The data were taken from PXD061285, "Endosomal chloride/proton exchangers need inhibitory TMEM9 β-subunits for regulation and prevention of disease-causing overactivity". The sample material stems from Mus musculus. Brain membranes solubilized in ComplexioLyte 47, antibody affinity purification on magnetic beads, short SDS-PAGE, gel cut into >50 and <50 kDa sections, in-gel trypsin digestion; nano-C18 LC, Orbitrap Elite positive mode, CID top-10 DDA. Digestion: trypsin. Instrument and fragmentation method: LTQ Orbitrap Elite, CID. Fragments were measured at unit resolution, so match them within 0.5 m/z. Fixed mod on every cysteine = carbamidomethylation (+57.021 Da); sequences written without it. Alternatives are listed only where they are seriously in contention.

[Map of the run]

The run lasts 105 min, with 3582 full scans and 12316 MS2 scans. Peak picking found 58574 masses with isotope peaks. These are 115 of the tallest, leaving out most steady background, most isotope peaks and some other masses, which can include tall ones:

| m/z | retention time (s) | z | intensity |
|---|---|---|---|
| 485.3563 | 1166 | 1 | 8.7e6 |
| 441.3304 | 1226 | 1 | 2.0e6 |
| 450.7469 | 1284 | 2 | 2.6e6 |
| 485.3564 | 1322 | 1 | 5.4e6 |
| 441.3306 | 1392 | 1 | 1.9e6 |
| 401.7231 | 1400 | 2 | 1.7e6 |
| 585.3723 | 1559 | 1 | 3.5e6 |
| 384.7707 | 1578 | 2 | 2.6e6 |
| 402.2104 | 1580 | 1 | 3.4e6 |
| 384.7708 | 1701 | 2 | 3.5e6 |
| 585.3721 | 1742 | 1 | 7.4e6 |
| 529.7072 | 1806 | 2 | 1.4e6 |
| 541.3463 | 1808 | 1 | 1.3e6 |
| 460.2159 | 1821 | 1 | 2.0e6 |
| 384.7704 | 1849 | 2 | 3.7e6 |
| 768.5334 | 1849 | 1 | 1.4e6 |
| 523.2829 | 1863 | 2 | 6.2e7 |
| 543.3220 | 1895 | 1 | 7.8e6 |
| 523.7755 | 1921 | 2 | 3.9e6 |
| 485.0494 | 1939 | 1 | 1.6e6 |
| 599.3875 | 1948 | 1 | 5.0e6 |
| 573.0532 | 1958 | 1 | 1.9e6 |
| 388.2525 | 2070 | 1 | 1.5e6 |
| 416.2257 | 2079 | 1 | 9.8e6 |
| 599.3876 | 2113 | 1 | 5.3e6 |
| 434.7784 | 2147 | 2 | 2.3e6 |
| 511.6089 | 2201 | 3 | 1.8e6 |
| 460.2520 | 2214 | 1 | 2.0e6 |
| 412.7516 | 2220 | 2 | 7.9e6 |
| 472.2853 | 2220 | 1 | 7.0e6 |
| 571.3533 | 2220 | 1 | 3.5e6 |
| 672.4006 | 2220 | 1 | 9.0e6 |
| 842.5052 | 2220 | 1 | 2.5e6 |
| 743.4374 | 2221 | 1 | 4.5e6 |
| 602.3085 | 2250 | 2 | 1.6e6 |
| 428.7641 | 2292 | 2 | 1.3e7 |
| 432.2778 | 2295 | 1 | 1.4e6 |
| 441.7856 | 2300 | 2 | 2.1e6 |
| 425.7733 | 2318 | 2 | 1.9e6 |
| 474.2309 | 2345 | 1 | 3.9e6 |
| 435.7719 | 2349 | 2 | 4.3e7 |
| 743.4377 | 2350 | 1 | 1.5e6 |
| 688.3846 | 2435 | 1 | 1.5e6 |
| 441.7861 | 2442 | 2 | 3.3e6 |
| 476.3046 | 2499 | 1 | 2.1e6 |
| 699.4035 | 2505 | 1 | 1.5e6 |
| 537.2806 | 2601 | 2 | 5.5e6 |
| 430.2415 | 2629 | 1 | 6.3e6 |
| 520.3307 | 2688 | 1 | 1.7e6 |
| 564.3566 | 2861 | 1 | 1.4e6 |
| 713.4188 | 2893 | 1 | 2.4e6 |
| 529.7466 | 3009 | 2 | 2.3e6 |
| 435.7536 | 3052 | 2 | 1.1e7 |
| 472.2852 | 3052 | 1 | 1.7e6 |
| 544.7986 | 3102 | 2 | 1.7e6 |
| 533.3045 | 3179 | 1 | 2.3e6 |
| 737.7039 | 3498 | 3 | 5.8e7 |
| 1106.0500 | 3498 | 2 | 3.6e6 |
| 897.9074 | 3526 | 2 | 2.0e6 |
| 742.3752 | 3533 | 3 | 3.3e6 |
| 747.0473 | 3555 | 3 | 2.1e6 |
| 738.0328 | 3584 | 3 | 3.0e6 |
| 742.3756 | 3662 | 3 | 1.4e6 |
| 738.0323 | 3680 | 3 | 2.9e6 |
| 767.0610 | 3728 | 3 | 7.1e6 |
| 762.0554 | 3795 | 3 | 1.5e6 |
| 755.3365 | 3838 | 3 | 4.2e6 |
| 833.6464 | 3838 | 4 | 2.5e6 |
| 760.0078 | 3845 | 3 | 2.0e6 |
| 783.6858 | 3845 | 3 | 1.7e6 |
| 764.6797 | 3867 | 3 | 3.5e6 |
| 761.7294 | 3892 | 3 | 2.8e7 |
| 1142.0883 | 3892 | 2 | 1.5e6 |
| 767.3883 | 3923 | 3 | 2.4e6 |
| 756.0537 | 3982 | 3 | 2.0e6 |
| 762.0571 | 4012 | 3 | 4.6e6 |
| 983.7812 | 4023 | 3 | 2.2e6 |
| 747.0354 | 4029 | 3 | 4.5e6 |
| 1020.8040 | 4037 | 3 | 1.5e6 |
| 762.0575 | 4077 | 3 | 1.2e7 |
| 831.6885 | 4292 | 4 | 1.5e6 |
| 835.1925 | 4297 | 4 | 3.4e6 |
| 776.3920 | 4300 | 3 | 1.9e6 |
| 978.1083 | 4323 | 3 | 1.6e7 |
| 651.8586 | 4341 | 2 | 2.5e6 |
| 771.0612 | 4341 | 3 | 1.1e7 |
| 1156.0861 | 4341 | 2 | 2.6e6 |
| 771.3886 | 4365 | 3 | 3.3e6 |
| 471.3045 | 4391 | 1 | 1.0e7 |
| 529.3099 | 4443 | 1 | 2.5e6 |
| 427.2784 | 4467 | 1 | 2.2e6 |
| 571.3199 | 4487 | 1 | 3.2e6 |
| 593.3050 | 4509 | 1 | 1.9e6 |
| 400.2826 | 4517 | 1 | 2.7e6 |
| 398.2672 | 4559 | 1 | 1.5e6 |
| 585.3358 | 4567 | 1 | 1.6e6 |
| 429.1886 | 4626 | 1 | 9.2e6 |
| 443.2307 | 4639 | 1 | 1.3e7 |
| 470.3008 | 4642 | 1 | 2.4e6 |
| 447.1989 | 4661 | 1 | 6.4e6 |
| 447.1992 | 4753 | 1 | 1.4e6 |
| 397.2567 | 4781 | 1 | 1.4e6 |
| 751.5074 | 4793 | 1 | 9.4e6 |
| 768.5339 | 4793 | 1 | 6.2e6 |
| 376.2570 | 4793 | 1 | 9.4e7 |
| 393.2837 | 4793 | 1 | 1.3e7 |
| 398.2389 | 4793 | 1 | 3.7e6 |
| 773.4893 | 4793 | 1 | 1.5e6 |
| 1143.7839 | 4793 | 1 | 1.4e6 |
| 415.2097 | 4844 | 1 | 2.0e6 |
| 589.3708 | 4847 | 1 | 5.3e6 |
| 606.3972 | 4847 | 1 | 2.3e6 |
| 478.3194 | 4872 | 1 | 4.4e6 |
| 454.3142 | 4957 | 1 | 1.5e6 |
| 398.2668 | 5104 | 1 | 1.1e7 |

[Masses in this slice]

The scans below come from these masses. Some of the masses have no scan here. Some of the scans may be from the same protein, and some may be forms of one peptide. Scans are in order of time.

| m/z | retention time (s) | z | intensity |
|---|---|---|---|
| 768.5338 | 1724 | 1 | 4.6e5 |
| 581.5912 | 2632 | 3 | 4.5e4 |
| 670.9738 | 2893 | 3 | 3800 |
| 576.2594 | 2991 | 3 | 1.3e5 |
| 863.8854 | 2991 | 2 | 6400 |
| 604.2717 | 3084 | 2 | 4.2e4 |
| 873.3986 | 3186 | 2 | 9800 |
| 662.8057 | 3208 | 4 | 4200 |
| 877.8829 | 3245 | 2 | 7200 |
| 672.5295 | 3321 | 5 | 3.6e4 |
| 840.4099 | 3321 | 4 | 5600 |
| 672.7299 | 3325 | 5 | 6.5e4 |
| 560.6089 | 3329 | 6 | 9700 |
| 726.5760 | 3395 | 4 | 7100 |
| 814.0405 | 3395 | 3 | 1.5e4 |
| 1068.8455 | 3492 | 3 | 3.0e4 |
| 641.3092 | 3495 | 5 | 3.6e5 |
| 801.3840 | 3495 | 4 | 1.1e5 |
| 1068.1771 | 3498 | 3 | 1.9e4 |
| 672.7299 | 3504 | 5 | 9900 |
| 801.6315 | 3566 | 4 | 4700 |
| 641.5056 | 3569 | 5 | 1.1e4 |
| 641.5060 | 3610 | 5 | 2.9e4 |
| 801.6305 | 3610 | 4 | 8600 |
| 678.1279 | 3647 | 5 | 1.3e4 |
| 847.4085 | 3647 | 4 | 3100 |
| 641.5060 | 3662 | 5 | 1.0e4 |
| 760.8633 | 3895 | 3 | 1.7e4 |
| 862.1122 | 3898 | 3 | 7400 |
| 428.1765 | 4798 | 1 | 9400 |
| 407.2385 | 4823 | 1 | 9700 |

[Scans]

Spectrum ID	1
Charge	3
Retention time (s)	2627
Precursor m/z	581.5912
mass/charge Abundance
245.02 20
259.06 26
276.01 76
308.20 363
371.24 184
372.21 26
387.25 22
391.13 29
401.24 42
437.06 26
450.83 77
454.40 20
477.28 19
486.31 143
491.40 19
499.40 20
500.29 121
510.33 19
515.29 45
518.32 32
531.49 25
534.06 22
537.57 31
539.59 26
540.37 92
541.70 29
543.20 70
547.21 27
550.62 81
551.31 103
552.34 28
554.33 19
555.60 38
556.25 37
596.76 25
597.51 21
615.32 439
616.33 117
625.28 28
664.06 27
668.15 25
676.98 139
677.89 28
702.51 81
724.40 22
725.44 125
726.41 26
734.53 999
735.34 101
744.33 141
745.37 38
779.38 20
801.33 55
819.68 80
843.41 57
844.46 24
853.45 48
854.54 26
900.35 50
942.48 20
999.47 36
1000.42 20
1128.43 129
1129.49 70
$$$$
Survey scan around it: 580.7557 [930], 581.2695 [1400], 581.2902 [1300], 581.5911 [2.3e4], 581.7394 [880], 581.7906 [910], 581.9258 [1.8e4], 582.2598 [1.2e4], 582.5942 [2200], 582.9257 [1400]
Interpreted peaks: {"y(12)++": 734.53, "y(5)": 615.32, "y(5)++": 308.20, "y(3)": 371.24, "y(6)": 744.33, "y(11)++": 676.98, "b(9)": 1128.43, "y(12)-H2O++": 725.44, "b(8)++ or y(4)-H2O": 500.29, "y(5) isotope": 616.33, "b(4)": 551.31, "y(9)++": 540.37, "b(7)++": 450.83, "b(2)": 276.01, "b(9) isotope": 1129.49, "y(7)": 843.41, "b(6)": 801.33, "b(7)": 900.35, "b(6)++": 401.24, "y(6) isotope": 745.37, "b(8)": 999.47, "y(4)": 518.32, "b(3)": 391.13, "b(4) isotope": 552.34, "y(3) isotope": 372.21, "y(10)++": 596.76, "y(7) isotope": 844.46, "y(8)": 942.48, "b(8) isotope": 1000.42}
ID: DCDCLHVVEPM(ox)PVR 0.99
From: Transmembrane protein 9B (Tmem9b, Q9JJR8)

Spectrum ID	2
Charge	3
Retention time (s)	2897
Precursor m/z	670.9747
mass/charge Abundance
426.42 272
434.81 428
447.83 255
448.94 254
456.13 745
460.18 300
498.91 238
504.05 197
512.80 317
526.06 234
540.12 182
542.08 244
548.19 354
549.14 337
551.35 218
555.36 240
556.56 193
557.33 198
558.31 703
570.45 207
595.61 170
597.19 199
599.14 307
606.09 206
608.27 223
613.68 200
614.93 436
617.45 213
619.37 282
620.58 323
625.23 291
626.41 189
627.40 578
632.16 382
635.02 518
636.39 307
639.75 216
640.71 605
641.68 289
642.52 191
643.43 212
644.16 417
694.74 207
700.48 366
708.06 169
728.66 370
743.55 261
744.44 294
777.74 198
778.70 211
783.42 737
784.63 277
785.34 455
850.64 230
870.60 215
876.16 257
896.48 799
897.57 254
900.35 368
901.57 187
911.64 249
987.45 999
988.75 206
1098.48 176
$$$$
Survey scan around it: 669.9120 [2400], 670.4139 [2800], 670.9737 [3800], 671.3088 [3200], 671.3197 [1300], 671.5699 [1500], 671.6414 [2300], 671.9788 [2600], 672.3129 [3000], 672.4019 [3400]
Interpreted peaks: {"y(9)": 987.45, "b(8)": 896.48, "y(4)": 456.13, "b(7)": 783.42, "y(10)++": 558.31, "y(7)": 785.34, "y(11)++": 614.93, "b(13)++": 728.66, "y(8)": 900.35, "b(9)++": 512.80, "y(16)++": 876.16, "b(8) isotope": 897.57, "y(5)": 555.36, "b(14)++ or y(14)++": 778.70}
ID: LFGHSQLLQSDDDVGDHQ 0.99
From: Transmembrane protein 9B (Tmem9b, Q9JJR8)

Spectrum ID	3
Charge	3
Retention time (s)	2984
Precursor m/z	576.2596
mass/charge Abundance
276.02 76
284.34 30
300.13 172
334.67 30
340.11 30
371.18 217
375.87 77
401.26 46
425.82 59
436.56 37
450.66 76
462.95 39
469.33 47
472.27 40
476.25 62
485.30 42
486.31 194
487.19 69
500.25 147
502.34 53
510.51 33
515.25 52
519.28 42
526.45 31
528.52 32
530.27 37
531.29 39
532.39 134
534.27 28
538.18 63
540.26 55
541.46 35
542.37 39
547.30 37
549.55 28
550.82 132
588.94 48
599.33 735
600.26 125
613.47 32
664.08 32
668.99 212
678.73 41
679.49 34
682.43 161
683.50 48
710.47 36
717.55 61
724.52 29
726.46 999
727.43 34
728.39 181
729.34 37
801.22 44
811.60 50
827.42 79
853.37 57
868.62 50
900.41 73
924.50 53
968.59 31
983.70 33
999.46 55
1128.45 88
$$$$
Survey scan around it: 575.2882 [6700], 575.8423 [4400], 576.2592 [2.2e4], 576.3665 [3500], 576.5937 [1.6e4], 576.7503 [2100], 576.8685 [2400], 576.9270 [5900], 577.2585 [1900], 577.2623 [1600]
Against scan 1, the neutral mass is about 15.99 Da lighter. The peaks in common include that scan's b(2), b(6), b(7), b(7)++, b(8), b(9) and y(3). Moved by the same mass, divided by the ion's charge: scan 1's y(4) to 502.34, y(5) to 599.33, y(5)++ to 300.13, y(6) to 728.39, y(7) to 827.42.
Interpreted peaks: {"y(12)++": 726.46, "y(5)": 599.33, "y(3)": 371.18, "y(11)++": 668.99, "y(6)": 728.39, "y(5)++": 300.13, "b(8)++": 500.25, "y(9)++": 532.39, "y(5) isotope": 600.26, "b(9)": 1128.45, "y(7)": 827.42, "b(7)++": 450.66, "b(2)": 276.02, "b(7)": 900.41, "b(8)": 999.46, "y(4)": 502.34, "y(10)++": 588.94, "b(6)": 801.22, "b(11)++": 678.73, "y(6) isotope": 729.34}
ID: DCDCLHVVEPMPVR 0.99
From: Transmembrane protein 9B (Tmem9b, Q9JJR8)

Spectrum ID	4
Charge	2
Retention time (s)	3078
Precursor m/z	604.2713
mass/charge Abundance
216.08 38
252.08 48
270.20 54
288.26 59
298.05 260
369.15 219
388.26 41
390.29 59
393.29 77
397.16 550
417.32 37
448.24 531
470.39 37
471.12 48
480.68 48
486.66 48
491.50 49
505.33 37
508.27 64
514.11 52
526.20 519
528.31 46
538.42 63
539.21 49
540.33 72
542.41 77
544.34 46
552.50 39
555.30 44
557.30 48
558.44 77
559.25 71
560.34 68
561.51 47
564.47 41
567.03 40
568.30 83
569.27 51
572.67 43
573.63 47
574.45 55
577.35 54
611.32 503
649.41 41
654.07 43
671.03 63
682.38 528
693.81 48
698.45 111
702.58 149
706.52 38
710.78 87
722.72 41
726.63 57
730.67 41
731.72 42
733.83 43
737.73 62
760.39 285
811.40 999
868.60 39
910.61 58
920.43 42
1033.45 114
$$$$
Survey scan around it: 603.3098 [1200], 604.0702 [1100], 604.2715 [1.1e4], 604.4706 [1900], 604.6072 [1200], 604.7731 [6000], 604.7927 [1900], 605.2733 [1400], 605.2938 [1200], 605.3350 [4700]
Interpreted peaks: {"y(6)": 811.40, "b(4)": 397.16, "y(3)": 448.24, "y(5)": 682.38, "b(5)": 526.20, "y(4)": 611.32, "b(7)": 760.39, "b(3)": 298.05, "a(4)": 369.15, "b(9)": 1033.45, "b(5)-H2O": 508.27, "y(2)": 288.26, "b(8)": 920.43}
ID: (fo)-GPDVEAYCLR 0.90
From: Transmembrane protein 9B (Tmem9b, Q9JJR8)

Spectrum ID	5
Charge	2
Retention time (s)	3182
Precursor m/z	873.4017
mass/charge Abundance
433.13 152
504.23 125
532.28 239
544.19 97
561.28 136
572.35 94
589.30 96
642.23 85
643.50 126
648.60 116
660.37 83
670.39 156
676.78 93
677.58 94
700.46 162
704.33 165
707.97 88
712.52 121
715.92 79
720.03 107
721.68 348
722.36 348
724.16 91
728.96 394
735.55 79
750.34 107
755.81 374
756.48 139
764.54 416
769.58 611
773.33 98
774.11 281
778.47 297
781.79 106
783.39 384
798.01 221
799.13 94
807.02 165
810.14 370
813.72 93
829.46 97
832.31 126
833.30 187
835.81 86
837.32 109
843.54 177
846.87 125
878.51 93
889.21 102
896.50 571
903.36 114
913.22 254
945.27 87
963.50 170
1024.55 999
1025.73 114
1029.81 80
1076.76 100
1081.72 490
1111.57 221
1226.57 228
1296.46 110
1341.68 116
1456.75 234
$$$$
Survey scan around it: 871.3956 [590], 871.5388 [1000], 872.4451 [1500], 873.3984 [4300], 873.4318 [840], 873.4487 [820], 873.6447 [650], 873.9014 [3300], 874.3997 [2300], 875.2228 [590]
Compared with scan 2, the neutral mass is about 265.11 Da lighter. Recurring here: that scan's b(7), b(8) and b(13)++. Shifted by that mass: that scan's y(9) to 722.36 (y(7) here).
Interpreted peaks: {"b(9)": 1024.55, "b(8)": 896.50, "b(13)++": 728.96, "b(7)": 783.39, "y(7)": 722.36, "b(14)++": 778.47, "b(13)": 1456.75, "b(11)": 1226.57, "b(10)": 1111.57, "y(8)-NH3": 833.30, "y(9)": 963.50, "b(15)++": 807.02, "b(6)": 670.39, "y(8)-H2O": 832.31, "b(12)": 1341.68, "b(9) isotope": 1025.73, "b(8)-H2O": 878.51}
ID: LFGHSQLLQSDDDVGD 0.99
From: Transmembrane protein 9B (Tmem9b, Q9JJR8)

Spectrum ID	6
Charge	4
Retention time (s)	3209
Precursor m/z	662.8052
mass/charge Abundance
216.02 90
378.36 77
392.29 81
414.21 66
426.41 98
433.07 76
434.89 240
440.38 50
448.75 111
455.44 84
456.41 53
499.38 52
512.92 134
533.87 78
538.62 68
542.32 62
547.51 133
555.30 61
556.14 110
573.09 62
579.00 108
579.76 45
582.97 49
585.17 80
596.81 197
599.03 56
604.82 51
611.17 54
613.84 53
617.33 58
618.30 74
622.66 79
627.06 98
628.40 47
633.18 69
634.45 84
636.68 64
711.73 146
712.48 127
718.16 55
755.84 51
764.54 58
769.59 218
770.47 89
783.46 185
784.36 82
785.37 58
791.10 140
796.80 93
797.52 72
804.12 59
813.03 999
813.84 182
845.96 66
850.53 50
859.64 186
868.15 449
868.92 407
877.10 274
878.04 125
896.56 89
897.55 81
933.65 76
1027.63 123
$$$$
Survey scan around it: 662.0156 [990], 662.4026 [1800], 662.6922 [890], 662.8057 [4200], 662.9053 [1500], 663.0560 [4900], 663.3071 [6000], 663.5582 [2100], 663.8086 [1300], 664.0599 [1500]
Relative to scan 2, this peptide measures about 637.29 Da heavier. The peaks in common include that scan's b(7), b(8) and b(9)++. Shifted by that mass, divided by the ion's charge: that scan's y(10)++ to 877.10 (y(16)++ here).
Interpreted peaks: {"y(15)++": 813.03, "y(16)-H2O++": 868.15, "y(16)++": 877.10, "y(14)++ or b(14)-H2O++": 769.59, "y(11)++": 596.81, "b(7)": 783.46, "y(13)++": 711.73, "b(9)++": 512.92, "y(10)++ or b(10)-H2O++": 547.51, "b(8)++": 448.75, "y(22)+++": 796.80, "b(8)": 896.56, "b(4)": 455.44, "b(7)++": 392.29, "y(16)+++": 585.17, "b(11)++": 613.84}
ID: LFGHSQLLQSDDDVGDHQPFANAH 0.99
From: Transmembrane protein 9B (Tmem9b, Q9JJR8)

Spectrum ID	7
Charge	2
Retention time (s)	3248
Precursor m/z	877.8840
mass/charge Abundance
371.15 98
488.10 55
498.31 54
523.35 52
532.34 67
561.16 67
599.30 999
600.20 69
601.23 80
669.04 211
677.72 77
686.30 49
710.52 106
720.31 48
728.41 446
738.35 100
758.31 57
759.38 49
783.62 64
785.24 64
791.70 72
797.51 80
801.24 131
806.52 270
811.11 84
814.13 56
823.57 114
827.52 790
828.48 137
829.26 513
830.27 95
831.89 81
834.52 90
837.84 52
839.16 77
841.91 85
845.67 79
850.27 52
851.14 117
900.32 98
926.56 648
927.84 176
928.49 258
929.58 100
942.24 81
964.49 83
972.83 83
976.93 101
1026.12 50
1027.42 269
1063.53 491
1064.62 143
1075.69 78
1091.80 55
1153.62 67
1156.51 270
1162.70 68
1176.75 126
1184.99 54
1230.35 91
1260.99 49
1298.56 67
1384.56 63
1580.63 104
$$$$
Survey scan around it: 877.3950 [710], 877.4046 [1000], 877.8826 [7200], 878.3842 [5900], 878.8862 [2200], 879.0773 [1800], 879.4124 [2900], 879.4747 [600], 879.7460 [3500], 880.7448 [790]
Against scan 3, the neutral mass is about 28.00 Da heavier. The peaks in common include that scan's y(3), y(5), y(6), y(7), y(9)++ and y(11)++. Shifted by that mass: scan 3's b(6) to 829.26, b(7) to 928.49, b(8) to 1027.42, b(9) to 1156.51.
Interpreted peaks: {"y(5)": 599.30, "y(7)": 827.52, "y(8)": 926.56, "b(6)": 829.26, "y(9)": 1063.53, "y(6)": 728.41, "b(9)": 1156.51, "y(13)++": 806.52, "b(8)": 1027.42, "b(7)": 928.49, "y(11)++": 669.04, "y(9) isotope": 1064.62, "y(7) isotope": 828.48, "a(6)": 801.24, "y(10)": 1176.75, "y(6)-H2O": 710.52, "b(13)": 1580.63, "b(7) isotope": 929.58, "a(7)": 900.32, "y(3)": 371.15, "b(6) isotope": 830.27, "b(6)-H2O": 811.11, "y(13)-H2O++": 797.51, "y(5) isotope": 600.20, "b(4)-H2O": 561.16, "y(9)++": 532.34, "b(11)": 1384.56, "y(9)-H2O++": 523.35}
ID: (fo)-DCDCLHVVEPMPVR 0.75
From: Transmembrane protein 9B (Tmem9b, Q9JJR8), if the peptide is right

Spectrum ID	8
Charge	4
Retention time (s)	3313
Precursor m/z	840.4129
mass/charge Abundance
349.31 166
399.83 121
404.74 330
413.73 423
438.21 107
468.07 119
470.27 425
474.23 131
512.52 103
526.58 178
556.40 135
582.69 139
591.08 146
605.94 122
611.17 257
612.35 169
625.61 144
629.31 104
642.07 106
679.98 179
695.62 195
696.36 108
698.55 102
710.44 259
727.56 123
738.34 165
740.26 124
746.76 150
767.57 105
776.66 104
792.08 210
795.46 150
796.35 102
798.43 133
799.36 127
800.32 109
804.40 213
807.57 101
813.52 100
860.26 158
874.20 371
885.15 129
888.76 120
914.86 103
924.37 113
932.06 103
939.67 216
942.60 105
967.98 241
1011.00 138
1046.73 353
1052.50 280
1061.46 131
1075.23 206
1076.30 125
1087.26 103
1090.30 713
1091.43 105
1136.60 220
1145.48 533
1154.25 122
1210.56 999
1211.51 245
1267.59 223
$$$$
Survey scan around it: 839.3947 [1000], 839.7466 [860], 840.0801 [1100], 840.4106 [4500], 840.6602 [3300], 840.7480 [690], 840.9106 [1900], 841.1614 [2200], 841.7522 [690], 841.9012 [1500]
Interpreted peaks: {"y(11)": 1210.56, "y(20)++": 1090.30, "b(8)++": 470.27, "b(7)++": 413.73, "y(16)++": 874.20, "y(19)++": 1046.73, "b(9)": 1052.50, "y(6)": 710.44, "b(5)": 611.17, "y(11) isotope": 1211.51, "b(11)": 1267.59, "b(19)++": 1075.23, "y(13)++": 738.34, "b(18)++": 1011.00, "b(4)": 474.23, "b(16)++": 885.15, "y(21)++": 1154.25, "y(11)++": 605.94, "b(17)++": 942.60}
ID: RLFGHSQLLQSDDDVGDHQPFANAHDVLAR 0.99
From: Transmembrane protein 9B (Tmem9b, Q9JJR8)

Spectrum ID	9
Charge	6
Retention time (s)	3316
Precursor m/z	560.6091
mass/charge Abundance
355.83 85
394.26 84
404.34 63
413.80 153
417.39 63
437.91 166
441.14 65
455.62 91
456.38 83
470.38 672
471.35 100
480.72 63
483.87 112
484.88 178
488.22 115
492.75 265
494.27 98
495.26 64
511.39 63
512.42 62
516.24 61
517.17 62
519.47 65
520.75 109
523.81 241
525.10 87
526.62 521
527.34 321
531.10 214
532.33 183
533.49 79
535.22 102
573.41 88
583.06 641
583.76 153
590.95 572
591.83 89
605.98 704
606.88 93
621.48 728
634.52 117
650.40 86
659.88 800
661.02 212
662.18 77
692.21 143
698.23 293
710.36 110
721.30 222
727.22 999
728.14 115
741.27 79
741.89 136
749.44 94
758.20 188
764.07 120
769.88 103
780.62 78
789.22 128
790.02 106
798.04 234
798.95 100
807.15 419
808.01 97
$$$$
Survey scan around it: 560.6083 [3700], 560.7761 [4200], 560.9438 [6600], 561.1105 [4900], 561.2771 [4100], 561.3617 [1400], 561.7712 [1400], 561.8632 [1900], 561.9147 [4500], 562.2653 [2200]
The same neutral mass as scan 8, at another charge and at about the same time. Recurring here: that scan's b(7)++, b(8)++, y(6) and y(11)++.
Interpreted peaks: {"y(20)+++": 727.22, "y(18)+++": 659.88, "y(17)+++": 621.48, "y(11)++": 605.98, "b(8)++": 470.38, "y(16)+++": 583.06, "b(10)++": 590.95, "b(14)++": 807.15, "b(6) or y(19)+++": 698.23, "b(7)++": 413.80, "b(11)++": 634.52, "y(6)": 710.36, "b(13)++ or b(20)+++": 749.44, "y(5)": 573.41, "b(3)": 417.39}
ID: RLFGHSQLLQSDDDVGDHQPFANAHDVLAR 0.99
From: Transmembrane protein 9B (Tmem9b, Q9JJR8)

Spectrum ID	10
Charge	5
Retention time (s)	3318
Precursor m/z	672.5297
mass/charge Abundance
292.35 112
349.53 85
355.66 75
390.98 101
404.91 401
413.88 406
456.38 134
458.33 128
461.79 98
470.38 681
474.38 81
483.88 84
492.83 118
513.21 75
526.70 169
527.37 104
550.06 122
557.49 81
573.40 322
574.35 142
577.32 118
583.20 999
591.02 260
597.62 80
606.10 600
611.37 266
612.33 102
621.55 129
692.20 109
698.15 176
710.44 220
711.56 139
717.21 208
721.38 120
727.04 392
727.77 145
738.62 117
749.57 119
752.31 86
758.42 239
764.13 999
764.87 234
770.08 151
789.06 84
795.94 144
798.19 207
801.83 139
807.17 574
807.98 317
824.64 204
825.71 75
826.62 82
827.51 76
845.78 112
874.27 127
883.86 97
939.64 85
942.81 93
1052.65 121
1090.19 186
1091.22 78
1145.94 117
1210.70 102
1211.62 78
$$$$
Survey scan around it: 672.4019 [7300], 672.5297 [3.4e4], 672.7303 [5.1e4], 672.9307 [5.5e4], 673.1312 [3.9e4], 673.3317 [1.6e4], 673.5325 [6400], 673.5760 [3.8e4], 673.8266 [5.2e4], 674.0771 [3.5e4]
The same neutral mass as scan 9, at another charge and at about the same time. Shared peaks include that scan's b(10)++, b(14)++, y(5), y(6), y(11)++, y(16)+++, y(17)+++ and y(20)+++.
Interpreted peaks: {"y(16)+++": 583.20, "b(8)++": 470.38, "y(11)++": 606.10, "b(14)++": 807.17, "b(7)++": 413.88, "y(20)+++": 727.04, "y(5)": 573.40, "b(5)": 611.37, "b(10)++": 591.02, "y(6)": 710.44, "b(19)+++": 717.21, "y(15)++": 824.64, "y(20)++": 1090.19, "y(14)++": 795.94, "y(5) isotope": 574.35, "b(4)-H2O": 456.38, "y(17)+++": 621.55, "y(4)": 458.33, "y(16)++": 874.27, "b(9)": 1052.65, "b(13)++ or b(20)+++": 749.57, "y(13)++": 738.62, "b(5) isotope": 612.33, "y(11) or y(22)++": 1210.70, "b(17)++": 942.81, "b(8)": 939.64, "y(9)++": 483.88, "b(7)": 826.62, "b(4)": 474.38, "y(10)++": 557.49, "y(6)++": 355.66}
ID: RLFGHSQLLQSDDDVGDHQPFANAHDVLAR 0.99
From: Transmembrane protein 9B (Tmem9b, Q9JJR8)

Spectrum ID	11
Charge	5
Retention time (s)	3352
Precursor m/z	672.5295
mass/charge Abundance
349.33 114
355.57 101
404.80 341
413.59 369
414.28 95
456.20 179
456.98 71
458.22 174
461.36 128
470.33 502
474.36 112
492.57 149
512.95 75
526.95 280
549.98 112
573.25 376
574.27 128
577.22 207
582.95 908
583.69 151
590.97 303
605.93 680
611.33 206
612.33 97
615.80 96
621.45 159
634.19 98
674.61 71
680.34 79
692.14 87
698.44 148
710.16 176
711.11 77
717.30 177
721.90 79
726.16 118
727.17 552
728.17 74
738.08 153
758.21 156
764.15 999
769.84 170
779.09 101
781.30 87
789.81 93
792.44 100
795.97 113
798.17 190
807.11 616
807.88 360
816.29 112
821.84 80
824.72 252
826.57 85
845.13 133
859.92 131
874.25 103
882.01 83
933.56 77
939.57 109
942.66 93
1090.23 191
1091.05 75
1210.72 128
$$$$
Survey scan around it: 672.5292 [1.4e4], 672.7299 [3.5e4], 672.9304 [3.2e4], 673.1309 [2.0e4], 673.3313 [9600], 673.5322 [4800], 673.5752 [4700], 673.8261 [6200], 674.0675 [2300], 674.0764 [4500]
Same neutral mass as scan 9, at another charge. The peaks in common include that scan's b(11)++, b(14)++, y(5), y(6), y(11)++, y(16)+++, y(17)+++ and y(20)+++.
Interpreted peaks: {"y(16)+++": 582.95, "y(11)++": 605.93, "b(14)++": 807.11, "y(20)+++": 727.17, "b(8)++": 470.33, "y(5)": 573.25, "b(7)++": 413.59, "b(10)++": 590.97, "b(9)++": 526.95, "y(15)++": 824.72, "b(5)": 611.33, "y(20)++": 1090.23, "b(4)-H2O": 456.20, "y(6)": 710.16, "y(4)": 458.22, "y(21)+++": 769.84, "y(17)+++": 621.45, "b(6)": 698.44, "y(23)+++": 845.13, "y(5) isotope": 574.27, "y(22)++ or y(11)": 1210.72, "y(14)++": 795.97, "b(4)": 474.36, "y(15)+++": 549.98, "b(8)": 939.57, "y(16)++": 874.25, "b(11)++": 634.19, "b(5) isotope": 612.33, "b(17)++": 942.66, "y(7)": 781.30, "b(6)-H2O": 680.34, "y(6) isotope": 711.11, "b(17)-H2O++": 933.56, "b(18)+++": 674.61}
ID: RLFGHSQLLQSDDDVGDHQPFANAHDVLAR 0.99
From: Transmembrane protein 9B (Tmem9b, Q9JJR8)

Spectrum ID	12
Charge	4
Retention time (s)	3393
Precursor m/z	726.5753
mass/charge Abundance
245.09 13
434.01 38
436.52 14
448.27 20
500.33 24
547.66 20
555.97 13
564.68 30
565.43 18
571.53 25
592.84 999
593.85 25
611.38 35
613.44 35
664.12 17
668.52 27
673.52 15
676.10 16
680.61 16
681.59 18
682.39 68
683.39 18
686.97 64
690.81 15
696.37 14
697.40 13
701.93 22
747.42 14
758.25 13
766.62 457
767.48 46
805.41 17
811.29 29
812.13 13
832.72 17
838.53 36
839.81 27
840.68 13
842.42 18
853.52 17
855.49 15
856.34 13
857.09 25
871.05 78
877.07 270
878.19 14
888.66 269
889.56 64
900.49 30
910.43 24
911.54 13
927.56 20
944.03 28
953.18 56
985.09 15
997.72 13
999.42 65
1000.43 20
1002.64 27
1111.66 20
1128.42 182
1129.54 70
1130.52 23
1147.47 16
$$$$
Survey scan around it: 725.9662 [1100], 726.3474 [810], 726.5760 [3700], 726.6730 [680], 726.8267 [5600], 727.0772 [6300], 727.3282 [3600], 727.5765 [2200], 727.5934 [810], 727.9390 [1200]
Against scan 1, this peptide measures about 1160.52 Da heavier. Shared peaks include scan 1's b(7), b(8) and b(9). Shifted by that mass, divided by the ion's charge: that scan's y(5)++ to 888.66 (y(15)++ here).
Interpreted peaks: {"y(15)+++": 592.84, "y(13)++": 766.62, "y(22)+++": 877.07, "y(15)++": 888.66, "b(9)": 1128.42, "b(9) isotope": 1129.54, "y(5)": 682.39, "b(8)": 999.42, "b(11)++": 686.97, "y(16)++": 953.18, "y(4)": 611.38, "b(10)++": 613.44, "b(7)": 900.49, "y(6)": 811.29, "y(16)-H2O++": 944.03, "y(11)++": 668.52, "y(17)++": 1002.64, "y(14)++": 839.81, "b(8)++": 500.33, "y(7)": 910.43, "y(18)+++": 701.93, "b(8) isotope": 1000.43, "y(5) isotope": 683.39, "y(7) isotope": 911.54, "y(6) isotope": 812.13}
ID: DCDCLHVVEPM(ox)PVRGPDVEAYCLR 0.99
From: Transmembrane protein 9B (Tmem9b, Q9JJR8)

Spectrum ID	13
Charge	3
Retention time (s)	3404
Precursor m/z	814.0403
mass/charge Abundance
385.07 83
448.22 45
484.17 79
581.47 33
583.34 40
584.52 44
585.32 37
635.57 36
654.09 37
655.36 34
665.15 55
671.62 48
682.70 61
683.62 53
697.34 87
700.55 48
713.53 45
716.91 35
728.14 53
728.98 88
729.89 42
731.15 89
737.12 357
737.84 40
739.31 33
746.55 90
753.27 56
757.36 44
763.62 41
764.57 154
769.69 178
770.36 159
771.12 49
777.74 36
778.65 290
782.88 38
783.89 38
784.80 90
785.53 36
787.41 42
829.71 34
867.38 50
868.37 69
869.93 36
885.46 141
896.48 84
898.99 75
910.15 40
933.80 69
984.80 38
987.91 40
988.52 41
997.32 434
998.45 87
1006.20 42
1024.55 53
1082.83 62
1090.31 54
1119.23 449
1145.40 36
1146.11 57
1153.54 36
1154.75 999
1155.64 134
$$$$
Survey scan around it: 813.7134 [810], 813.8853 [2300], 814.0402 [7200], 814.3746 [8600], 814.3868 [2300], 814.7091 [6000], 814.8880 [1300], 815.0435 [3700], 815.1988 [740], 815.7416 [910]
Relative to scan 2, this peptide measures about 429.20 Da heavier. Shared peaks include that scan's b(8) and b(13)++. Moved by the same mass: scan 2's y(4) to 885.46 (y(8) here).
Interpreted peaks: {"b(21)++": 1154.75, "b(20)++": 1119.23, "b(18)++": 997.32, "b(14)++": 778.65, "y(8)": 885.46, "b(20)+++": 746.55, "b(13)++": 728.98, "b(19)+++": 697.34, "b(8)": 896.48, "b(9)": 1024.55, "y(8)-H2O": 867.38, "y(4)": 448.22}
ID: LFGHSQLLQSDDDVGDHQPFAN 0.98
From: Transmembrane protein 9B (Tmem9b, Q9JJR8)

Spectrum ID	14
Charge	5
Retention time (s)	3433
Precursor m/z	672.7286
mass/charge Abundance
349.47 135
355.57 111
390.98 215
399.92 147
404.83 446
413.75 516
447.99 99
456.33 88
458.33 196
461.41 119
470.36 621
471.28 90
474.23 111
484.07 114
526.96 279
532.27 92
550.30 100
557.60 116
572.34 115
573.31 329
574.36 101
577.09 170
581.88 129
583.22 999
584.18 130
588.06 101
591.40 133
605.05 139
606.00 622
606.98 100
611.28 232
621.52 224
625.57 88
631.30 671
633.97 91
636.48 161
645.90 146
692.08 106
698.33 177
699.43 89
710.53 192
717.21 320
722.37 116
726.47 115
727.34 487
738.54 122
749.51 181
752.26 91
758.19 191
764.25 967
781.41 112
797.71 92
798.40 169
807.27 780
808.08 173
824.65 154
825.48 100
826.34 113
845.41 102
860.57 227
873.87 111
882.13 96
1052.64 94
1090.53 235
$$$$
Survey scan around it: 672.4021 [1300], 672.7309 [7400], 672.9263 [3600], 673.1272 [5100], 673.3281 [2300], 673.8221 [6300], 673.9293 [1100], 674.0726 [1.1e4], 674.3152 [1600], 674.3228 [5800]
Interpreted peaks: {"y(16)+++": 583.22, "b(14)++ or y(22)+++": 807.27, "y(11)++": 606.00, "b(8)++": 470.36, "b(7)++": 413.75, "y(20)+++": 727.34, "y(5)": 573.31, "b(19)+++": 717.21, "b(9)++": 526.96, "b(5)": 611.28, "y(4)": 458.33, "b(13)++ or b(20)+++": 749.51, "b(6)": 698.33, "y(15)++": 824.65, "y(13)++": 738.54, "b(7)": 826.34, "y(7)": 781.41, "y(16)++": 873.87, "b(4)": 474.23, "y(5) isotope": 574.36, "b(9)": 1052.64, "b(6) isotope": 699.43}
ID: RLFGHSQLLQSDDDVGDHQPFANAHDVLAR isolated at M+1 0.70 / RLFGHSQLLQ(deam)SDDDVGDHQPFANAHDVLAR 0.10
From: Transmembrane protein 9B (Tmem9b, Q9JJR8), if the peptide is right

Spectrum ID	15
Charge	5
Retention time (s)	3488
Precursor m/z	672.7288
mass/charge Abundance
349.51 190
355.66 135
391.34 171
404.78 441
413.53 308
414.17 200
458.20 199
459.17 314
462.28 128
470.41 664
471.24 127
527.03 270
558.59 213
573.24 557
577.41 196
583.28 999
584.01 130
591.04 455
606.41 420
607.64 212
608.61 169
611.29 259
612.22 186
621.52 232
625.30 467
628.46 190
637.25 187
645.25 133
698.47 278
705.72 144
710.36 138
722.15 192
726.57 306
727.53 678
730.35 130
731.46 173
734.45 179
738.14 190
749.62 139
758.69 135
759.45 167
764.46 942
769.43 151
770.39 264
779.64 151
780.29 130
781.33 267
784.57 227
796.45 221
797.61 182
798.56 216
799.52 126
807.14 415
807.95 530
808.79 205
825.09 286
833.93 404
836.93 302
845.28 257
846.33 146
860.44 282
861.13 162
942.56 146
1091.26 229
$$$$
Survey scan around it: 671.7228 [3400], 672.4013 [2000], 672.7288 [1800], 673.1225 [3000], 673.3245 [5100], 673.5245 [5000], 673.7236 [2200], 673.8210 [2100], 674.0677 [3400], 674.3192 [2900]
Relative to scan 8, the neutral mass is about 0.99 Da heavier. Shared peaks include that scan's b(5), b(7)++, b(8)++, b(17)++, y(6) and y(11)++.
Interpreted peaks: {"y(16)+++ or a(5)": 583.28, "y(20)+++": 727.53, "b(8)++": 470.41, "y(5)": 573.24, "y(22)+++": 807.95, "b(10)++": 591.04, "y(11)++": 606.41, "b(14)++": 807.14, "b(7)++": 413.53, "y(15)++": 825.09, "b(6) or y(19)+++": 698.47, "b(9)++": 527.03, "y(7)": 781.33, "b(5)": 611.29, "y(14)++": 796.45, "y(4)": 458.20, "y(7)++": 391.34, "b(17)++": 942.56, "b(13)++ or b(20)+++": 749.62, "y(6)": 710.36}
ID: RLFGHSQLLQSDDDVGDHQPFAN(deam)AHDVLAR 0.75 / RLFGHSQLLQSDDDVGDHQPFANAHDVLAR isolated at M+1 0.15
Deamidation and a 13C precursor both add about 1 Da.
From: Transmembrane protein 9B (Tmem9b, Q9JJR8)

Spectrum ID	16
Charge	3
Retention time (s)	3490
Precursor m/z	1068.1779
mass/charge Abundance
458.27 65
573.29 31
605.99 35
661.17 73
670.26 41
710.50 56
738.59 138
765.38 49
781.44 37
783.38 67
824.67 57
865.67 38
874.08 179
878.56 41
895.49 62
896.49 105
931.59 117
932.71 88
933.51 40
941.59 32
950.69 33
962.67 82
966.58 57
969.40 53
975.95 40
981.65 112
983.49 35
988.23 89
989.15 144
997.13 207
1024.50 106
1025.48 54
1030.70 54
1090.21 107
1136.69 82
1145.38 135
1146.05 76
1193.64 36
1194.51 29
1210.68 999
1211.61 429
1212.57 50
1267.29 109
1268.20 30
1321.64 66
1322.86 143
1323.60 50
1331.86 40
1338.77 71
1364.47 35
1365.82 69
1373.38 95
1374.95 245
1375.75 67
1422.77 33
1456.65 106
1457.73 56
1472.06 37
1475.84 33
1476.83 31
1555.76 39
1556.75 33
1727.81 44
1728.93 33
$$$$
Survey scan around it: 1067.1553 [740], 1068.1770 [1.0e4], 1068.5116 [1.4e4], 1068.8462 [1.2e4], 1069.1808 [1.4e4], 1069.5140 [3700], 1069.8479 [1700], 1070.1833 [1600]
Compared with scan 9, this peptide measures about 156.10 Da lighter. Recurring here: that scan's y(5), y(6) and y(11)++.
Interpreted peaks: {"y(11) or y(22)++": 1210.68, "y(25)++": 1374.95, "b(18)++": 997.13, "y(16)++": 874.08, "y(18)++": 989.15, "y(13)++": 738.59, "y(17)++": 931.59, "y(27)+++": 981.65, "y(23)++": 1267.29, "y(20)++": 1090.21, "b(13)": 1456.65, "b(9)": 1024.50, "b(8)": 896.49, "b(25)++": 1373.38, "b(18)-H2O++": 988.23, "y(26)+++": 962.67, "y(12)": 1338.77, "b(7)": 783.38, "y(12)-NH3": 1321.64, "y(4)": 458.27, "y(8)": 895.49, "y(9)": 966.58, "y(15)++": 824.67, "y(6)": 710.50, "b(9) isotope": 1025.48, "b(12)-H2O": 1323.60, "b(7)-H2O": 765.38, "b(16)": 1727.81, "b(6)": 670.26, "b(14)": 1555.76, "y(7)": 781.44, "y(11)-NH3": 1193.64, "y(11)++": 605.99, "y(13)": 1475.84, "b(26)++": 1422.77, "b(14) isotope": 1556.75, "b(16) isotope": 1728.93, "y(13) isotope": 1476.83, "y(5)": 573.29, "y(11)-NH3 isotope": 1194.51}
ID: LFGHSQLLQSDDDVGDHQPFANAHDVLAR 0.99
From: Transmembrane protein 9B (Tmem9b, Q9JJR8)

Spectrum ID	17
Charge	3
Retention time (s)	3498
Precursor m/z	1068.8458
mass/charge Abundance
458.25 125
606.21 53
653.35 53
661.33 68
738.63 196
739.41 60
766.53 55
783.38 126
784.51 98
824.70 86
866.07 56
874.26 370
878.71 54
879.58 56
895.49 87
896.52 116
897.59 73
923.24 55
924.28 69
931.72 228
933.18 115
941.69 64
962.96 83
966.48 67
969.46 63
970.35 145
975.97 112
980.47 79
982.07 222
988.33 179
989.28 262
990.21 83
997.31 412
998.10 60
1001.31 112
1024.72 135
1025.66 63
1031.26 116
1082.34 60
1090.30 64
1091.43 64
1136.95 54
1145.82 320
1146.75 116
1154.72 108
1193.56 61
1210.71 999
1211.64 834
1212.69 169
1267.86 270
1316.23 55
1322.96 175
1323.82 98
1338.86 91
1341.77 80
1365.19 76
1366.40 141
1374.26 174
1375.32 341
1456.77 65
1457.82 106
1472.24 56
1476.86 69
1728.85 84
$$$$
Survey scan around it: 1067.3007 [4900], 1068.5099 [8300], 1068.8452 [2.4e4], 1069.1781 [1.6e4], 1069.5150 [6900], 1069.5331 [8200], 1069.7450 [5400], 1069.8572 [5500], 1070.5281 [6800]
Interpreted peaks: {"y(11) or y(22)++": 1210.71, "b(18)++": 997.31, "y(16)++": 874.26, "y(18)++": 989.28, "y(17)++": 931.72, "y(13)++": 738.63, "b(9)": 1024.72, "b(7)": 783.38, "y(4)": 458.25, "b(8)": 896.52, "b(17)++": 933.18, "b(21)++": 1154.72, "y(13)-H2O": 1457.82, "y(12)": 1338.86, "y(8)": 895.49, "y(15)++": 824.70, "y(16)-H2O": 1728.85, "b(12)": 1341.77, "b(8) isotope": 897.59, "y(9)": 966.48, "b(13)": 1456.77, "y(20)++": 1090.30, "b(9) isotope": 1025.66, "y(11)-NH3": 1193.56, "b(8)-NH3": 879.58, "b(7)-NH3": 766.53, "b(6)-NH3": 653.35}
ID: LFGHSQLLQSDDDVGDHQPFANAHDVLAR isolated at M+2 0.65 / LFGHSQLLQSDDDVGDHQ(deam)PFANAHDVLAR isolated at M+1 0.25 / LFGHSQLLQSDDDVGDHQPFAN(deam)AHDVLAR isolated at M+1 0.05
Deamidation and a 13C precursor both add about 1 Da.
From: Transmembrane protein 9B (Tmem9b, Q9JJR8)

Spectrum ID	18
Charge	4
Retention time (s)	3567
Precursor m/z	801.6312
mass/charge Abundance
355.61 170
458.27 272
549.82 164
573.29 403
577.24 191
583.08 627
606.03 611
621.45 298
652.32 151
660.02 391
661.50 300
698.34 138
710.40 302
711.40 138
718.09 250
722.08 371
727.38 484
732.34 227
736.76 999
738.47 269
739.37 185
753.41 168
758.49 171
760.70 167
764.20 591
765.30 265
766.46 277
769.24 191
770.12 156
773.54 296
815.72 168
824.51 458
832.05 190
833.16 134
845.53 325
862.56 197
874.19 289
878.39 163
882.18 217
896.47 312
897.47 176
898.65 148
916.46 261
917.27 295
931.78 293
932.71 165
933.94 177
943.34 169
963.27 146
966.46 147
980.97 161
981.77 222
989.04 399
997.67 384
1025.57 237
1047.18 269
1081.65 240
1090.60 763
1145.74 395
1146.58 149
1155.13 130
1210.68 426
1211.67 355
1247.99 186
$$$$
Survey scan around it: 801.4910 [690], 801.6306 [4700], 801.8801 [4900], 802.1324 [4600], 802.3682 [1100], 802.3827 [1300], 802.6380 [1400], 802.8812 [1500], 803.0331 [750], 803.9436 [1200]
Interpreted peaks: {"y(16)+++": 583.08, "y(11)++": 606.03, "y(20)+++": 727.38, "y(15)++": 824.51, "y(11)": 1210.68, "y(5)": 573.29, "y(18)++": 989.04, "y(18)+++": 660.02, "b(18)++": 997.67, "y(11) isotope": 1211.67, "y(23)+++": 845.53, "b(8)": 896.47, "y(6)": 710.40, "y(17)+++": 621.45, "y(25)+++": 917.27, "y(17)++": 931.78, "y(16)++": 874.19, "b(7)-NH3": 766.46, "y(4)": 458.27, "y(13)++": 738.47, "b(9)": 1025.57, "b(23)++": 1247.99, "b(8) isotope": 897.47, "y(8)-NH3 or b(8)-H2O": 878.39, "b(6)-H2O": 652.32, "y(9)": 966.46, "y(6) isotope": 711.40}
ID: LFGHSQLLQ(deam)SDDDVGDHQPFANAHDVLAR 0.35 / LFGHSQLLQSDDDVGDHQ(deam)PFANAHDVLAR 0.35 / LFGHSQ(deam)LLQSDDDVGDHQPFANAHDVLAR 0.10
These differ only in where the modification sits.
From: Transmembrane protein 9B (Tmem9b, Q9JJR8), if the peptide is right

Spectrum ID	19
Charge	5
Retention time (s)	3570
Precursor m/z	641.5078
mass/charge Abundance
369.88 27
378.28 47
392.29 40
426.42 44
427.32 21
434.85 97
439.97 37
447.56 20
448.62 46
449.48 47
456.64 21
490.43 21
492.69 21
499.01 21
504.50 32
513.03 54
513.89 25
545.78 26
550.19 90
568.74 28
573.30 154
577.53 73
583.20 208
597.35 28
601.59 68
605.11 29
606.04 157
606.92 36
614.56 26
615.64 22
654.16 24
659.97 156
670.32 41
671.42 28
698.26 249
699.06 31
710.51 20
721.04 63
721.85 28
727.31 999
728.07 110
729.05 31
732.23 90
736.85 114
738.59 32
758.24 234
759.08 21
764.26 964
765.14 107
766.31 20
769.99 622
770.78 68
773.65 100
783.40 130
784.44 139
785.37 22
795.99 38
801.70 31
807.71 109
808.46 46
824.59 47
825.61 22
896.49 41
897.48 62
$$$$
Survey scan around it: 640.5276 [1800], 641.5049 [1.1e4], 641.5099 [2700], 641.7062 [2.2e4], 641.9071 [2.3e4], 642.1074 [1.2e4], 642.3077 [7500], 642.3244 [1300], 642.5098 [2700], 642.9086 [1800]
Interpreted peaks: {"y(20)+++": 727.31, "y(19)+++": 698.26, "y(16)+++": 583.20, "y(11)++": 606.04, "y(18)+++": 659.97, "y(5)": 573.30, "b(7)": 783.40, "y(22)+++": 807.71, "y(15)+++": 550.19, "b(6)": 670.32, "b(8)": 896.49, "y(6)": 710.51}
ID: LFGHSQLLQSDDDVGDHQPFANAHDVLAR isolated at M+1 0.50 / LFGHSQLLQ(deam)SDDDVGDHQPFANAHDVLAR 0.10 / LFGHSQLLQSDDDVGDHQPFAN(deam)AHDVLAR 0.10 / LFGHSQ(deam)LLQSDDDVGDHQPFANAHDVLAR 0.05
From: Transmembrane protein 9B (Tmem9b, Q9JJR8), if the peptide is right

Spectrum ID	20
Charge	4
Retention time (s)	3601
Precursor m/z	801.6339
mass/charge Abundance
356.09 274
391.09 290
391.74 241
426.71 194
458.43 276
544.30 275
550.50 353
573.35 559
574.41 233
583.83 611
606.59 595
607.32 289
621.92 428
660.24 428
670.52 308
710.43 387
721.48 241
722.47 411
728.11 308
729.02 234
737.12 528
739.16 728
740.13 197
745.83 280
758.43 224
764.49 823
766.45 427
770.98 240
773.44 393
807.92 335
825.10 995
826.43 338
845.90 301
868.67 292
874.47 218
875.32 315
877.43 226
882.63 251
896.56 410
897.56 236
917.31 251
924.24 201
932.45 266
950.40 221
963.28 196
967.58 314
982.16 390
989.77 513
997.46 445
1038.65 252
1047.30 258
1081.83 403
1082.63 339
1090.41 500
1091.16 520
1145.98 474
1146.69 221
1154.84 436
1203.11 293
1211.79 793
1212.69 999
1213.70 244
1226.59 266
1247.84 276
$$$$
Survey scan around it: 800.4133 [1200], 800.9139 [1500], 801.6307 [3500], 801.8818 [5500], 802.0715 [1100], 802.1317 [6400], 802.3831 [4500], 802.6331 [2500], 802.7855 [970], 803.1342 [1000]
Against scan 16, the neutral mass is about 0.99 Da heavier. Recurring here: that scan's y(4), y(5), y(6), y(15)++, y(16)++ and y(20)++.
Interpreted peaks: {"y(15)++": 825.10, "y(5)": 573.35, "y(18)++": 989.77, "y(20)++": 1090.41, "y(21)++ or b(21)++": 1154.84, "y(17)+++": 621.92, "y(18)+++": 660.24, "b(7)-NH3": 766.45, "b(8) or y(8)": 896.56, "y(27)+++": 982.16, "y(6)": 710.43, "y(15)+++": 550.50, "y(22)+++": 807.92, "y(9)": 967.58, "b(6) or y(12)++": 670.52, "y(4)": 458.43, "b(23)++": 1247.84, "b(11)": 1226.59, "y(19)++": 1047.30, "y(25)+++": 917.31, "y(5) isotope": 574.41, "y(16)++": 874.47}
ID: LFGHSQLLQSDDDVGDHQPFAN(deam)AHDVLAR 0.75 / LFGHSQLLQSDDDVGDHQ(deam)PFANAHDVLAR 0.10
These differ only in where the modification sits.
From: Transmembrane protein 9B (Tmem9b, Q9JJR8)

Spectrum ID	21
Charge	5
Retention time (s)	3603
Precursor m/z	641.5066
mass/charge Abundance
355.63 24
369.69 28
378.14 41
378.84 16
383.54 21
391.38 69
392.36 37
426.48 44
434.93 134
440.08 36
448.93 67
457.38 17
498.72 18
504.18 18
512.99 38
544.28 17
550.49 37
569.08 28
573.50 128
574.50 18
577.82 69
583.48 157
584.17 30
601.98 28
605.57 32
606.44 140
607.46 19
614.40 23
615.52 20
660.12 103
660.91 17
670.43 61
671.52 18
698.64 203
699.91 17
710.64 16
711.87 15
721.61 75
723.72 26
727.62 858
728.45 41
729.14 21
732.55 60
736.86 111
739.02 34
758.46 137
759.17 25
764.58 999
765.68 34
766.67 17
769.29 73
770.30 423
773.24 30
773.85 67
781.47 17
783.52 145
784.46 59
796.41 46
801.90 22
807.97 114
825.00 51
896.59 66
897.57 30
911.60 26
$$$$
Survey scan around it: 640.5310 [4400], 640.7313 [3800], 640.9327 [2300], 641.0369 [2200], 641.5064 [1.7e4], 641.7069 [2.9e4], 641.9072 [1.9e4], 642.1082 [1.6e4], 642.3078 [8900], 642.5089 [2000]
Compared with scan 16, this peptide measures about 0.98 Da heavier. Recurring here: scan 16's b(6), b(7), y(5), y(11)++ and y(15)++.
Interpreted peaks: {"y(20)+++": 727.62, "y(21)+++ or b(21)+++": 770.30, "y(19)+++": 698.64, "y(16)+++": 583.48, "b(7)": 783.52, "y(11)++": 606.44, "y(5)": 573.50, "y(22)+++": 807.97, "y(18)+++": 660.12, "b(6)": 670.43, "b(7) isotope": 784.46, "y(15)++": 825.00, "y(5) isotope": 574.50, "b(6) isotope": 671.52}
ID: LFGHSQLLQSDDDVGDHQPFAN(deam)AHDVLAR 0.75 / LFGHSQLLQSDDDVGDHQ(deam)PFANAHDVLAR 0.15
These differ only in where the modification sits.
From: Transmembrane protein 9B (Tmem9b, Q9JJR8)

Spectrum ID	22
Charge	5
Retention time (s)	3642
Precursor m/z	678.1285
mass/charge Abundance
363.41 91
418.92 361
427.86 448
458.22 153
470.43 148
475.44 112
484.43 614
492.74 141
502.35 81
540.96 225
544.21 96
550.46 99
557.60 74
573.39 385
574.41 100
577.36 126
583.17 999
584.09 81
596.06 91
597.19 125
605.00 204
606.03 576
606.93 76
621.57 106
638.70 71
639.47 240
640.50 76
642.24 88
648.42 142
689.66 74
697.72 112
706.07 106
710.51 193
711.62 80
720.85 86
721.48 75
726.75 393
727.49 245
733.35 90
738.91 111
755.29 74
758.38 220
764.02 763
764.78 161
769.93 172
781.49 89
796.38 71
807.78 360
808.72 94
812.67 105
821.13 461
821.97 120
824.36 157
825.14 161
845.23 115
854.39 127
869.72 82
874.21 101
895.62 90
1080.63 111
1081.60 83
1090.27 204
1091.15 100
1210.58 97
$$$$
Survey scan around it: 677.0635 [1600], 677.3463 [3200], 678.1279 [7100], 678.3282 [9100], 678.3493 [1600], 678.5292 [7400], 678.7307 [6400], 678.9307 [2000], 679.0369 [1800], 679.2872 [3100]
Compared with scan 8, the neutral mass is about 27.98 Da heavier. The peaks in common include that scan's y(6), y(11)++, y(16)++ and y(20)++. Moved by the same mass, divided by the ion's charge: scan 8's b(4) to 502.35, b(5) to 639.47, b(7)++ to 427.86.
Interpreted peaks: {"y(16)+++": 583.17, "b(8)++ or b(4)-H2O": 484.43, "y(11)++": 606.03, "b(14)++": 821.13, "b(7)++": 427.86, "b(19)+++": 726.75, "y(5)": 573.39, "y(22)+++ or b(21)+++": 807.78, "b(5)": 639.47, "b(9)++": 540.96, "y(20)++": 1090.27, "b(10)++": 605.00, "y(6)": 710.51, "y(15)++": 824.36, "b(11)++": 648.42, "b(12)++": 706.07, "y(16)++": 874.21, "y(5) isotope": 574.41, "y(22)++ or y(11)": 1210.58, "y(8)": 895.62, "y(7)": 781.49, "b(4)": 502.35, "y(6) isotope": 711.62, "b(5) isotope": 640.50, "y(10)++": 557.60}
ID: (fo)-RLFGHSQLLQSDDDVGDHQPFANAHDVLAR 0.85
From: Transmembrane protein 9B (Tmem9b, Q9JJR8)

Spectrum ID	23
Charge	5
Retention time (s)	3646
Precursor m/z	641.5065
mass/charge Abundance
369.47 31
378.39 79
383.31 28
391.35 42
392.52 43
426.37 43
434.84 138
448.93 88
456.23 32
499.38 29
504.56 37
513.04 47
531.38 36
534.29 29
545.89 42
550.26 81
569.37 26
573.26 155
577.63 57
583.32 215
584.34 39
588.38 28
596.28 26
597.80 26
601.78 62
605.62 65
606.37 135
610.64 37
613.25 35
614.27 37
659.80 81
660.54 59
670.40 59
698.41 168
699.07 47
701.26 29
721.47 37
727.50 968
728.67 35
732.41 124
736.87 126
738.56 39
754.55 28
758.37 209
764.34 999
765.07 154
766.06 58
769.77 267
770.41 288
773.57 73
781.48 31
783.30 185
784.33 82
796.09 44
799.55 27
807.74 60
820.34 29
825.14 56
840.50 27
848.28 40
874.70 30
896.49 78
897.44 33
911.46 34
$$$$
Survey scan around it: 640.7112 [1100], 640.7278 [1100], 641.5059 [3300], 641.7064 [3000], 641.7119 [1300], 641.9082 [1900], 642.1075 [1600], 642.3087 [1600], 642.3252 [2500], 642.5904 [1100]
Relative to scan 16, this peptide measures about 0.98 Da heavier. Recurring here: scan 16's b(7), y(5), y(7) and y(11)++.
Interpreted peaks: {"y(20)+++": 727.50, "y(16)+++": 583.32, "b(7)": 783.30, "y(19)+++": 698.41, "y(5)": 573.26, "y(11)++": 606.37, "b(8)++ or y(8)++": 448.93, "b(7) isotope": 784.33, "y(15)+++": 550.26, "y(7)": 781.48}
ID: LFGHSQLLQSDDDVGDHQPFAN(deam)AHDVLAR 0.60 / LFGHSQLLQSDDDVGDHQ(deam)PFANAHDVLAR 0.20 / LFGHSQLLQ(deam)SDDDVGDHQPFANAHDVLAR 0.05
These differ only in where the modification sits.
From: Transmembrane protein 9B (Tmem9b, Q9JJR8)

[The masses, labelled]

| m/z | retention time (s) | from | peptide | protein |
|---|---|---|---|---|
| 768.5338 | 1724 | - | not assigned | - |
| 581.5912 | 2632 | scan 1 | DCDCLHVVEPM(ox)PVR | Tmem9b |
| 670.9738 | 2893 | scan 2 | LFGHSQLLQSDDDVGDHQ | Tmem9b |
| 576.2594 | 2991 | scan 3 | DCDCLHVVEPMPVR | Tmem9b |
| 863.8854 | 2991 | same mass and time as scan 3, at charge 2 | DCDCLHVVEPMPVR | Tmem9b |
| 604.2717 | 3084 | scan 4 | (fo)-GPDVEAYCLR | Tmem9b |
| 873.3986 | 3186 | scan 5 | LFGHSQLLQSDDDVGD | Tmem9b |
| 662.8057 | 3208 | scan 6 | LFGHSQLLQSDDDVGDHQPFANAH | Tmem9b |
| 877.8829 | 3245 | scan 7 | (fo)-DCDCLHVVEPMPVR (uncertain) | Tmem9b, if the peptide is right |
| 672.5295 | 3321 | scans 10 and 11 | RLFGHSQLLQSDDDVGDHQPFANAHDVLAR | Tmem9b |
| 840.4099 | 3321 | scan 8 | RLFGHSQLLQSDDDVGDHQPFANAHDVLAR | Tmem9b |
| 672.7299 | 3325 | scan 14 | RLFGHSQLLQSDDDVGDHQPFANAHDVLAR isolated at M+1 (uncertain) | Tmem9b, if the peptide is right |
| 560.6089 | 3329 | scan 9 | RLFGHSQLLQSDDDVGDHQPFANAHDVLAR | Tmem9b |
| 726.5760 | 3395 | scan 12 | DCDCLHVVEPM(ox)PVRGPDVEAYCLR | Tmem9b |
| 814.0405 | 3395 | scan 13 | LFGHSQLLQSDDDVGDHQPFAN | Tmem9b |
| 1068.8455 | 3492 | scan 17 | LFGHSQLLQSDDDVGDHQPFANAHDVLAR isolated at M+2 (uncertain) | Tmem9b |
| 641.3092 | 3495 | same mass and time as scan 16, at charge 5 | LFGHSQLLQSDDDVGDHQPFANAHDVLAR | Tmem9b |
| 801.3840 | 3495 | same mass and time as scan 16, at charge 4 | LFGHSQLLQSDDDVGDHQPFANAHDVLAR | Tmem9b |
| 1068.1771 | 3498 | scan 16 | LFGHSQLLQSDDDVGDHQPFANAHDVLAR | Tmem9b |
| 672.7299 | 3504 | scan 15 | RLFGHSQLLQSDDDVGDHQPFAN(deam)AHDVLAR (uncertain) | Tmem9b |
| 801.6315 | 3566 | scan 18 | LFGHSQLLQ(deam)SDDDVGDHQPFANAHDVLAR (only a guess) | Tmem9b, if the peptide is right |
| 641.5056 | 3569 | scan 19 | LFGHSQLLQSDDDVGDHQPFANAHDVLAR isolated at M+1 (uncertain) | Tmem9b, if the peptide is right |
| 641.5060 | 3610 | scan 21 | LFGHSQLLQSDDDVGDHQPFAN(deam)AHDVLAR (site uncertain) | Tmem9b |
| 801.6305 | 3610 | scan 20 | LFGHSQLLQSDDDVGDHQPFAN(deam)AHDVLAR (site uncertain) | Tmem9b |
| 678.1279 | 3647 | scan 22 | (fo)-RLFGHSQLLQSDDDVGDHQPFANAHDVLAR | Tmem9b |
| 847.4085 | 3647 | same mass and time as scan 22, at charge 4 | (fo)-RLFGHSQLLQSDDDVGDHQPFANAHDVLAR | Tmem9b |
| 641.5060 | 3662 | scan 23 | LFGHSQLLQSDDDVGDHQPFAN(deam)AHDVLAR (site uncertain) | Tmem9b |
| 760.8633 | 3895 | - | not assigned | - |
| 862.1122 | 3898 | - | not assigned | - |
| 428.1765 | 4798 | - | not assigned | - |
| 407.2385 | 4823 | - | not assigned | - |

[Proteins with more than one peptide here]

- Scans 1, 2, 3, 4, 5, 6, 8, 9, 10, 11, 12, 13, 15, 16, 17, 20, 21, 22 and 23: 9 peptides of Transmembrane protein 9B (Tmem9b, Q9JJR8). These scans cover residues 66-89 and 133-162 of its 199 residues. Scans 7, 14, 18 and 19 may belong here too.